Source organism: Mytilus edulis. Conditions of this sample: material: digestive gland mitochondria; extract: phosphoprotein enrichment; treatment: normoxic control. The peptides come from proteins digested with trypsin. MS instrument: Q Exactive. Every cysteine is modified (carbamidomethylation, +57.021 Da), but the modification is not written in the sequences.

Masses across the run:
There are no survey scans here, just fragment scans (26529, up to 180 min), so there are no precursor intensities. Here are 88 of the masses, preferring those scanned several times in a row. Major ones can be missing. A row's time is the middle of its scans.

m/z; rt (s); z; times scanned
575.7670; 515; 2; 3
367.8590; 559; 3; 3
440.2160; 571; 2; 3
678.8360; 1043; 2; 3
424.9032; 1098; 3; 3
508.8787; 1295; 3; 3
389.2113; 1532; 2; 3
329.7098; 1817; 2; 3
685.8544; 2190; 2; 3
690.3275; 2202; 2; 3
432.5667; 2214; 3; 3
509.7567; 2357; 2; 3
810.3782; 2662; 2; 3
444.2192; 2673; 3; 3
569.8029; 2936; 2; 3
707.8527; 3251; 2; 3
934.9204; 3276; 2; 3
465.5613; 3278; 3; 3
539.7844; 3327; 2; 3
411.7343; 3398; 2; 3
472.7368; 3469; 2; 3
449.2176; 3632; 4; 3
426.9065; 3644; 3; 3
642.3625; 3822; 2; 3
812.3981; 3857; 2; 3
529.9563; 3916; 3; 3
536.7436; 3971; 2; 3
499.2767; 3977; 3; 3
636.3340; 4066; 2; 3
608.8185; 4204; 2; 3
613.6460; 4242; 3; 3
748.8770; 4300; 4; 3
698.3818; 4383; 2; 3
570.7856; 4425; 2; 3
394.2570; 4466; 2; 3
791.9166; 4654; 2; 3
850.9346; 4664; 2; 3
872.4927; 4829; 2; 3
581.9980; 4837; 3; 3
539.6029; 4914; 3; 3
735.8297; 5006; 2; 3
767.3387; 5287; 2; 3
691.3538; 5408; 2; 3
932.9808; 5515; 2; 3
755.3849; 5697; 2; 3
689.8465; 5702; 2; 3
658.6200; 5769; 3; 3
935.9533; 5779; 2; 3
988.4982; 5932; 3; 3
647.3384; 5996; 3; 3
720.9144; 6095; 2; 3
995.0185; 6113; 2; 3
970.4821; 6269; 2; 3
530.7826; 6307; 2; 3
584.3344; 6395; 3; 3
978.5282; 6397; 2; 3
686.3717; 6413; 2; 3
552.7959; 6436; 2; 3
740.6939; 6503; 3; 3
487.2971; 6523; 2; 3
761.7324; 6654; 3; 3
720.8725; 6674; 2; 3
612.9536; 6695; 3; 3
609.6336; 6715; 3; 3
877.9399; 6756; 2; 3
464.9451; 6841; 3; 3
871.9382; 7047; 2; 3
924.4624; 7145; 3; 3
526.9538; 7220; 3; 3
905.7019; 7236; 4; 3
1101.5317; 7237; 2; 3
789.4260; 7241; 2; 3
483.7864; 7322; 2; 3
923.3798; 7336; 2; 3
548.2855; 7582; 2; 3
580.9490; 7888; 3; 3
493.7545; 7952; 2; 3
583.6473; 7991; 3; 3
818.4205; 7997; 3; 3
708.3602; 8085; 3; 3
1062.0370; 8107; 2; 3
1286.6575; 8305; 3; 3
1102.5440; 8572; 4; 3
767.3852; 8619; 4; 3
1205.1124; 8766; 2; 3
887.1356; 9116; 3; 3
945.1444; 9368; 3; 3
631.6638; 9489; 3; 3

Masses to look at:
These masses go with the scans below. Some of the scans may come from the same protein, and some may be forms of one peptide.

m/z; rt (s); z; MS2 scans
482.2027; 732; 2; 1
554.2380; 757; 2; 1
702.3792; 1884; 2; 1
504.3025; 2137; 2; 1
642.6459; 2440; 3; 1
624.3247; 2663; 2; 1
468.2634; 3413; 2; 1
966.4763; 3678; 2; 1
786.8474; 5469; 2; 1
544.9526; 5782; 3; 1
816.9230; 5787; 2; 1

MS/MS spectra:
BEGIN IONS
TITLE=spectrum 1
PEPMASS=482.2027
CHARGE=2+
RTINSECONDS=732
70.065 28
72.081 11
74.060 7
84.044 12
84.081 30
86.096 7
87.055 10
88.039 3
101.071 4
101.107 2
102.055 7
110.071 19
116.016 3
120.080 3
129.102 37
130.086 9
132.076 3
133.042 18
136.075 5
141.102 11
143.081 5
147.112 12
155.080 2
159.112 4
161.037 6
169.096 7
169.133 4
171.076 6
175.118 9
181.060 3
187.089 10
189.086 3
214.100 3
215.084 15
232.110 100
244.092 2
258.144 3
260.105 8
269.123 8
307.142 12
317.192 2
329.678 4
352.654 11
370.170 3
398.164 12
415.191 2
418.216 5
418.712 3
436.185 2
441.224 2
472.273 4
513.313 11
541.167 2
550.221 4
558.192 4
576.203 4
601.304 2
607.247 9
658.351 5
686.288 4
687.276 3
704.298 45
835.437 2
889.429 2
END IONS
First choice: CVPGNECK
ID confidence: very high
Not ruled out: none in contention
Protein: Ig-like domain-containing protein (MEDL_46738, A0A8S3TW36)
Ions assigned: 70.065 (immonium P); 72.081 (immonium V); 84.044 (immonium E-H2O); 84.081 (immonium K-NH3); 87.055 (immonium N); 101.107 (immonium K); 102.055 (immonium E); 129.102 (y1-H2O); 130.086 (y1-NH3); 133.042 (a1); 147.112 (y1); 155.080 (PG internal); 232.110 (a2); 244.092 (NE internal); 260.105 (b2); 269.123 (PGN internal); 307.142 (y2); 352.654 (y6++); 398.164 (PGNE internal); 436.185 (y3); 550.221 (y4); 558.192 (PGNEC internal); 607.247 (y5); 686.288 (y6-H2O); 687.276 (y6-NH3); 704.298 (y6)

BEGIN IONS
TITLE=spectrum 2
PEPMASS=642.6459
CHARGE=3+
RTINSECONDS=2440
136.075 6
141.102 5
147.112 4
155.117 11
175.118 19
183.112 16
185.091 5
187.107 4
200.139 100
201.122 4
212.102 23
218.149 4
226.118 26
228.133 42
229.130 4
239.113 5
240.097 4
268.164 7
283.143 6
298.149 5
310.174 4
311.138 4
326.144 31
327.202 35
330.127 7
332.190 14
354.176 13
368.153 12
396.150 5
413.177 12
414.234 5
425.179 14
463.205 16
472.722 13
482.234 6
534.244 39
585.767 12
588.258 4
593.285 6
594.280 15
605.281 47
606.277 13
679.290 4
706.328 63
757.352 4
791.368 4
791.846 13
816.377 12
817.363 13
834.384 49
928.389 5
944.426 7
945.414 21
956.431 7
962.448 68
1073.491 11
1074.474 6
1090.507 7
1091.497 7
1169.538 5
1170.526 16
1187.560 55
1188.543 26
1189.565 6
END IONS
First choice: NLVSPNNPQQQTAACQR
ID confidence: very high
Not ruled out: none in contention
Protein: General vesicular transport factor p115 (MEDL_51634, A0A8S3U061)
Ions assigned: 175.118 (y1); 185.091 (SP internal); 187.107 (VS internal); 200.139 (a2); 212.102 (PN internal); 226.118 (PQ internal); 228.133 (b2); 310.174 (b3-NH3); 326.144 (PNN internal); 327.202 (b3); 354.176 (PQQ internal); 413.177 (SPNN internal); 414.234 (b4); 463.205 (y3); 472.722 (y8-H2O++); 482.234 (PQQQ internal); 534.244 (y4); 585.767 (y10-NH3++); 588.258 (y5-NH3); 594.280 (y10++); 605.281 (y5); 706.328 (y6); 791.368 (y14-H2O++); 791.846 (y14-NH3++); 816.377 (y7-H2O); 817.363 (y7-NH3); 834.384 (y7); 944.426 (y8-H2O); 945.414 (y8-NH3); 962.448 (y8); 1090.507 (y9); 1169.538 (y10-H2O); 1170.526 (y10-NH3); 1187.560 (y10)

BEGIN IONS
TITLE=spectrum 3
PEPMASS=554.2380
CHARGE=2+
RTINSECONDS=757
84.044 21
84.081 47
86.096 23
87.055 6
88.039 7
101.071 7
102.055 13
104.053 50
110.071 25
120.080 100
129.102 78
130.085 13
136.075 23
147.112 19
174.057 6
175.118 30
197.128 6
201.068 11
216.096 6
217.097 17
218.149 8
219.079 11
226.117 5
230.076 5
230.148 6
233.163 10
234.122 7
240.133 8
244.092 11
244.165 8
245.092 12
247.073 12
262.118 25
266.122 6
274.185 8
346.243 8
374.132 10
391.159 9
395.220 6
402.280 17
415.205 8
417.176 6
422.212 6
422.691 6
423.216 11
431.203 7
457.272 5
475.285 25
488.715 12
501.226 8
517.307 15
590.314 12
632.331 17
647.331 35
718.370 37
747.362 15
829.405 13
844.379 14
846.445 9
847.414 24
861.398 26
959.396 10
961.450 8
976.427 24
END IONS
First choice: MDNDDDKVR
ID confidence: very high
Not ruled out: none in contention
Protein: Ig-like domain-containing protein (MEDL_46738, A0A8S3TW36)
Ions assigned: 84.081 (immonium K-NH3); 87.055 (immonium N); 88.039 (immonium D); 104.053 (immonium M); 175.118 (y1); 219.079 (a2); 247.073 (b2); 274.185 (y2); 402.280 (y3); 422.691 (y7-NH3++); 431.203 (y7++); 488.715 (y8++); 517.307 (y4); 632.331 (y5); 747.362 (y6); 844.379 (y7-NH3); 861.398 (y7); 959.396 (y8-NH3); 976.427 (y8)

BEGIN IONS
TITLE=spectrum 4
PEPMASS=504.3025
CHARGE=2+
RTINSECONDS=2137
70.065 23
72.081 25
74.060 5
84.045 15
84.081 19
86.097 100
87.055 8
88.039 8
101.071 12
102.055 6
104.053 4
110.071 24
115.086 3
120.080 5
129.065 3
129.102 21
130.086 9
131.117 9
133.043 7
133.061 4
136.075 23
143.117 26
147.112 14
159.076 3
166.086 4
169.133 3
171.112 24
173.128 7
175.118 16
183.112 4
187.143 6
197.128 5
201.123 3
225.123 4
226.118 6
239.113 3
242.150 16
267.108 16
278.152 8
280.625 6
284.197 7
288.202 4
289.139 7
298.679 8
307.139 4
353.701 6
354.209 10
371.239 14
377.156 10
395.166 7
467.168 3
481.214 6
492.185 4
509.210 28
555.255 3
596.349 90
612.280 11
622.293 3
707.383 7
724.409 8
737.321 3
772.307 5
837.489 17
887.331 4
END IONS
First choice: AVLQPQPVR
ID confidence: very high
Not ruled out: none in contention
Protein: RAC1 (MEDL_37104, A0A8S3T4B4)
Ions assigned: 70.065 (immonium P); 72.081 (immonium V); 84.045 (immonium Q-NH3); 86.097 (immonium L/I); 101.071 (immonium Q); 143.117 (a2); 169.133 (PV-CO internal); 171.112 (b2); 175.118 (y1); 197.128 (PV internal); 226.118 (QP internal); 242.150 (LQ internal); 284.197 (b3); 298.679 (y5++); 354.209 (y3-NH3); 371.239 (y3); 596.349 (y5); 707.383 (y6-NH3); 724.409 (y6); 837.489 (y7)
Probably co-isolated: HEQNIDCGGGYMK (3+, m/z 503.55): 147.112 (y1); 267.108 (b2); 278.152 (y2); 395.166 (b3); 509.210 (b4); 555.255 (y5); 612.280 (y6); 622.293 (b5); 737.321 (b6); 772.307 (y7); 887.331 (y8)

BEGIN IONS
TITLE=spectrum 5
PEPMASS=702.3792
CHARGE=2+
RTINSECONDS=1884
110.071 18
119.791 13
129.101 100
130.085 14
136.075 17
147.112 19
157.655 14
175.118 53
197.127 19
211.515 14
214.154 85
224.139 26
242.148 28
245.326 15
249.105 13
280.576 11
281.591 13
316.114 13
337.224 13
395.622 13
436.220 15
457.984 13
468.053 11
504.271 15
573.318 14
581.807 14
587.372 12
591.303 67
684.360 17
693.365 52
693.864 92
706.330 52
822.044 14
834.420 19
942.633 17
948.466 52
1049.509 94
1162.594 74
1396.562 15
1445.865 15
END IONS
First choice: QIITNKDSEISR
ID confidence: very high
Not ruled out: none in contention
Protein: General vesicular transport factor p115 (MEDL_51634, A0A8S3U061)
Ions assigned: 175.118 (y1); 214.154 (a2); 224.139 (b2-H2O); 242.148 (b2); 337.224 (b3-H2O); 504.271 (y4); 581.807 (y10++); 591.303 (y5); 693.365 (p-H2O++); 693.864 (p-NH3++); 706.330 (y6); 834.420 (y7); 948.466 (y8); 1049.509 (y9); 1162.594 (y10)

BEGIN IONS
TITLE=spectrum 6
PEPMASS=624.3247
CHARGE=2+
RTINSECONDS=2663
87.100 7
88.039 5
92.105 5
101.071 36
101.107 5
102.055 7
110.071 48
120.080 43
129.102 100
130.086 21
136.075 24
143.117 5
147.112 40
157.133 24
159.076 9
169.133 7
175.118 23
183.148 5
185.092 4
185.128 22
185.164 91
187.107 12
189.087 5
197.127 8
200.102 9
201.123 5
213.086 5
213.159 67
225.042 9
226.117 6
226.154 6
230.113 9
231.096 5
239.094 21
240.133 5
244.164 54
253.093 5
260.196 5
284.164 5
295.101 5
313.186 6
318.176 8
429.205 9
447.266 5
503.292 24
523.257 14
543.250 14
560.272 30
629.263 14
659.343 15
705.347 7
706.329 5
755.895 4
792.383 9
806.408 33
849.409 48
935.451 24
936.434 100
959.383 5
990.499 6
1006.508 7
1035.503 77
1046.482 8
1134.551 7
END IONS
First choice: LAQEFVNQNGK
ID confidence: very high
Not ruled out: none in contention
Protein: Major facilitator superfamily (MFS) profile domain-containing protein (MEDL_38776, A0A8S3SXP8)
Ions assigned: 101.071 (immonium Q); 101.107 (immonium K); 102.055 (immonium E); 120.080 (immonium F); 129.102 (y1-H2O); 130.086 (y1-NH3); 147.112 (y1); 157.133 (a2); 185.128 (b2); 187.107 (y2-NH3); 313.186 (b3); 318.176 (y3); 429.205 (y4-NH3); 523.257 (y9-H2O++); 543.250 (y5-NH3); 560.272 (y5); 659.343 (y6); 806.408 (y7); 935.451 (y8); 1046.482 (y9-NH3); 1134.551 (y10)

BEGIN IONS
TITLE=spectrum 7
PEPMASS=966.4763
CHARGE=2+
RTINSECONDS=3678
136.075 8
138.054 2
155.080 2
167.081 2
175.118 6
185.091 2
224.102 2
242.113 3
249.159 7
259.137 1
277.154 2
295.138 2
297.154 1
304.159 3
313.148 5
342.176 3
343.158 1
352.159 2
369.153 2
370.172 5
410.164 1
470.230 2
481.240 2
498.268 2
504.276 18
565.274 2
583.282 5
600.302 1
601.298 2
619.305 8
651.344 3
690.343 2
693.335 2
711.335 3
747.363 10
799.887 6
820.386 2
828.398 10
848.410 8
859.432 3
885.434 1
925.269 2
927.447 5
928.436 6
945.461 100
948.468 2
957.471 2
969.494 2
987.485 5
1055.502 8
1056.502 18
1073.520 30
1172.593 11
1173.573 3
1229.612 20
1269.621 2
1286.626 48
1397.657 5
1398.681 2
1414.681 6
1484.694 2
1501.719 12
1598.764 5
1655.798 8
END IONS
First choice: YLGPSQGGVQPTGADTVER
ID confidence: very high
Not ruled out: none in contention
Protein: General vesicular transport factor p115 (MEDL_51634, A0A8S3U061)
Ions assigned: 136.075 (immonium Y); 155.080 (GP internal); 167.081 (PS-H2O internal); 175.118 (y1); 185.091 (PS internal); 224.102 (GPS-H2O internal); 242.113 (GPS internal); 249.159 (a2); 277.154 (b2); 295.138 (PSQ-H2O internal); 304.159 (y2); 313.148 (PSQ internal); 342.176 (QGGV internal); 370.172 (GPSQ internal); 504.276 (y4); 601.298 (y5-H2O); 619.305 (y5); 690.343 (y6); 747.363 (y7); 799.887 (y16++); 828.398 (y17++); 848.410 (y8); 859.432 (b9); 927.447 (y9-H2O); 928.436 (y9-NH3); 945.461 (y9); 957.471 (p-H2O++); 987.485 (b10); 1055.502 (y10-H2O); 1056.502 (y10-NH3); 1073.520 (y10); 1172.593 (y11); 1229.612 (y12); 1269.621 (y13-NH3); 1286.626 (y13); 1397.657 (y14-NH3); 1414.681 (y14); 1484.694 (y15-NH3); 1501.719 (y15); 1598.764 (y16); 1655.798 (y17)

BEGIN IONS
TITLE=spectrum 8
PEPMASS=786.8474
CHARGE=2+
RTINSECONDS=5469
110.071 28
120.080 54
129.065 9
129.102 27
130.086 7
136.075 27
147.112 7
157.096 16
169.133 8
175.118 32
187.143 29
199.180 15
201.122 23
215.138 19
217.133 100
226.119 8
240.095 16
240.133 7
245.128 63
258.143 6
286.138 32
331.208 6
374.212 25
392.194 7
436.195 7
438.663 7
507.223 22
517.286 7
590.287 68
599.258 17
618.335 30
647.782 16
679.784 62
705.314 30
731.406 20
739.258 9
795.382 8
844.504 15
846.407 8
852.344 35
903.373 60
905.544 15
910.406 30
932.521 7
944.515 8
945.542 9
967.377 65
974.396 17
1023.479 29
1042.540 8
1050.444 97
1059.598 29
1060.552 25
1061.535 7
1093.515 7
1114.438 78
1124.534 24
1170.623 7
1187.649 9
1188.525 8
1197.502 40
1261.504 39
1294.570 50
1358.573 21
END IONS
First choice: LTPFFDM(+15.99)DSEAQR
ID confidence: high
Not ruled out: none in contention
Protein: General vesicular transport factor p115 (MEDL_51634, A0A8S3U061)
Ions assigned: 120.080 (immonium F); 175.118 (y1); 187.143 (a2); 215.138 (b2); 374.212 (y3); 392.194 (PFF internal); 507.223 (PFFD internal); 590.287 (y5); 647.782 (y11-CH4SO++); 679.784 (y11++); 705.314 (y6); 852.344 (y7); 903.373 (y8-CH4SO); 967.377 (y8); 1050.444 (y9-CH4SO); 1114.438 (y9); 1261.504 (y10); 1294.570 (y11-CH4SO); 1358.573 (y11)

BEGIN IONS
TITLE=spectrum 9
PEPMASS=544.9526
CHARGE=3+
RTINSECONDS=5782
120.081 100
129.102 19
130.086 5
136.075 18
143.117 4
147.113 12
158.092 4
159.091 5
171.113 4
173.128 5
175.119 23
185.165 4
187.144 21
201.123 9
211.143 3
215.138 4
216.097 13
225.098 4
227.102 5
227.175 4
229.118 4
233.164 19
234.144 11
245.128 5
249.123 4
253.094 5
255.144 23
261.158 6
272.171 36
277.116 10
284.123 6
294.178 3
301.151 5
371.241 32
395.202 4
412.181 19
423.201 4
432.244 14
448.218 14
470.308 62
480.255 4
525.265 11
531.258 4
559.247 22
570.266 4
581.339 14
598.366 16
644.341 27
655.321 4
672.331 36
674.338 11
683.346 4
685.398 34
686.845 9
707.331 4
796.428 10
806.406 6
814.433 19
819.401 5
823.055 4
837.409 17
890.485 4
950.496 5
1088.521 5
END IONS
First choice: FPEGQIFESQVVPR
ID confidence: very high
Not ruled out: none in contention
Protein: Ig-like domain-containing protein (MEDL_46738, A0A8S3TW36)
Ions assigned: 120.081 (immonium F); 158.092 (y1-NH3); 175.119 (y1); 216.097 (SQ internal); 227.102 (PE internal); 233.164 (IF-CO internal); 245.128 (b2); 249.123 (FE-CO internal); 255.144 (y2-NH3); 261.158 (IF internal); 272.171 (y2); 277.116 (FE internal); 284.123 (PEG internal); 371.241 (y3); 412.181 (PEGQ internal); 470.308 (y4); 525.265 (PEGQI internal); 531.258 (a5); 559.247 (b5); 581.339 (y5-NH3); 598.366 (y5); 644.341 (a6); 672.331 (b6); 685.398 (y6); 796.428 (y7-H2O); 814.433 (y7); 819.401 (b7)

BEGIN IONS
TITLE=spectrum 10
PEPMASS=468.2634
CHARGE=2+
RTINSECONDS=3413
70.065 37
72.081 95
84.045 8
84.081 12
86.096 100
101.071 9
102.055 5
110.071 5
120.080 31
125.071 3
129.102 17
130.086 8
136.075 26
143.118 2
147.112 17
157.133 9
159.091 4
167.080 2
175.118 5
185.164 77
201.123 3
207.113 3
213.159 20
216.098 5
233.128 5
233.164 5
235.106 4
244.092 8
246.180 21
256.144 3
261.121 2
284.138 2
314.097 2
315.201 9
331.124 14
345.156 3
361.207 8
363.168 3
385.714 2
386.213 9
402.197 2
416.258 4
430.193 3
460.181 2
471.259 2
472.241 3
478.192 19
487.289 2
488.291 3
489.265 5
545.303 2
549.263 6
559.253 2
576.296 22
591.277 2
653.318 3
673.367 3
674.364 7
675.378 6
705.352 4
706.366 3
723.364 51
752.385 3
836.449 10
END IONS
First choice: VLFSQDVK
ID confidence: very high
Not ruled out: none in contention
Protein: Ig-like domain-containing protein (MEDL_46738, A0A8S3TW36)
Ions assigned: 72.081 (immonium V); 84.045 (immonium Q-NH3); 84.081 (immonium K-NH3); 86.096 (immonium L/I); 101.071 (immonium Q); 120.080 (immonium F); 129.102 (y1-H2O); 130.086 (y1-NH3); 147.112 (y1); 185.164 (a2); 207.113 (FS-CO internal); 213.159 (b2); 216.098 (SQ internal); 235.106 (FS internal); 244.092 (QD internal); 246.180 (y2); 331.124 (SQD internal); 361.207 (y3); 430.193 (SQDV internal); 471.259 (y4-H2O); 472.241 (y4-NH3); 478.192 (FSQD internal); 489.265 (y4); 576.296 (y5); 705.352 (y6-H2O); 723.364 (y6); 836.449 (y7)

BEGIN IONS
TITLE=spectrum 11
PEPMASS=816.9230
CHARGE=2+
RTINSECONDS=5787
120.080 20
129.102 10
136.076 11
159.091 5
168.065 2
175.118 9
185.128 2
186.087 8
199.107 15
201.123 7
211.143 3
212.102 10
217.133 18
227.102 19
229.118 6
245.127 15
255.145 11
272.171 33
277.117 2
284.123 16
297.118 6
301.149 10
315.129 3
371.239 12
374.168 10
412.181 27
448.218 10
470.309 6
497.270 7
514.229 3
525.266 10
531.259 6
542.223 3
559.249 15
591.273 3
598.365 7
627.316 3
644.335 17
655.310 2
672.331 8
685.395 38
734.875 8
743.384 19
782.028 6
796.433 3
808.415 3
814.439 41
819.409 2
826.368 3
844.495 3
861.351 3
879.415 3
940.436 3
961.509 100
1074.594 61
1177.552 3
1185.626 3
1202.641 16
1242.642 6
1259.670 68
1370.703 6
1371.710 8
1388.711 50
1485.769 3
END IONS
Same neutral mass as scan 9, in a different charge state and at about the same time. Recurring here: scan 9's b7, y1, y2, y3, y4, y5, y6 and y7.
First choice: FPEGQIFESQVVPR
ID confidence: very high
Not ruled out: none in contention
Protein: Ig-like domain-containing protein (MEDL_46738, A0A8S3TW36)
Ions assigned: 120.080 (immonium F); 175.118 (y1); 186.087 (GQ internal); 199.107 (PE-CO internal); 217.133 (a2); 227.102 (PE internal); 245.127 (b2); 255.145 (y2-NH3); 272.171 (y2); 277.117 (FE internal); 284.123 (PEG internal); 297.118 (EGQ-H2O internal); 315.129 (EGQ internal); 371.239 (y3); 374.168 (b3); 412.181 (PEGQ internal); 470.309 (y4); 525.266 (PEGQI internal); 542.223 (b5-NH3); 559.249 (b5); 598.365 (y5); 644.335 (a6); 655.310 (b6-NH3); 672.331 (b6); 685.395 (y6); 734.875 (y13-NH3++); 743.384 (y13++); 796.433 (y7-H2O); 808.415 (p-NH3++); 814.439 (y7); 819.409 (b7); 961.509 (y8); 1074.594 (y9); 1185.626 (y10-NH3); 1202.641 (y10); 1242.642 (y11-NH3); 1259.670 (y11); 1370.703 (y12-H2O); 1371.710 (y12-H2O isotope); 1388.711 (y12); 1485.769 (y13)

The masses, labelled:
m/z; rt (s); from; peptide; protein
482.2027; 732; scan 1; CVPGNECK; Ig-like domain-containing protein (A0A8S3TW36)
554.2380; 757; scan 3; MDNDDDKVR; Ig-like domain-containing protein (A0A8S3TW36)
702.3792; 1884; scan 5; QIITNKDSEISR; General vesicular transport factor p115 (A0A8S3U061)
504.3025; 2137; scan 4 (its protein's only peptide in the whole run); AVLQPQPVR; RAC1 (A0A8S3T4B4) (rests on one peptide)
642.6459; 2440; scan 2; NLVSPNNPQQQTAACQR; General vesicular transport factor p115 (A0A8S3U061)
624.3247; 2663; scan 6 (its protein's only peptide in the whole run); LAQEFVNQNGK; Major facilitator superfamily (MFS) profile domain-containing protein (A0A8S3SXP8) (rests on one peptide)
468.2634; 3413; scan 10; VLFSQDVK; Ig-like domain-containing protein (A0A8S3TW36)
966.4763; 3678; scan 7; YLGPSQGGVQPTGADTVER; General vesicular transport factor p115 (A0A8S3U061)
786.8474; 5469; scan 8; LTPFFDM(+15.99)DSEAQR; General vesicular transport factor p115 (A0A8S3U061)
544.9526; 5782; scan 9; FPEGQIFESQVVPR; Ig-like domain-containing protein (A0A8S3TW36)
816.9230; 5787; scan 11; FPEGQIFESQVVPR; Ig-like domain-containing protein (A0A8S3TW36)

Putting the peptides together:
- Scans 1, 3, 9, 10 and 11: 4 peptides of Ig-like domain-containing protein (MEDL_46738, A0A8S3TW36). These scans cover residues 149-156, 235-242, 328-341 and 517-525 of its 685 residues.
- Scans 2, 5, 7 and 8: 4 peptides of General vesicular transport factor p115 (MEDL_51634, A0A8S3U061). These scans cover residues 7-25, 221-233, 255-271 and 758-769 of its 884 residues.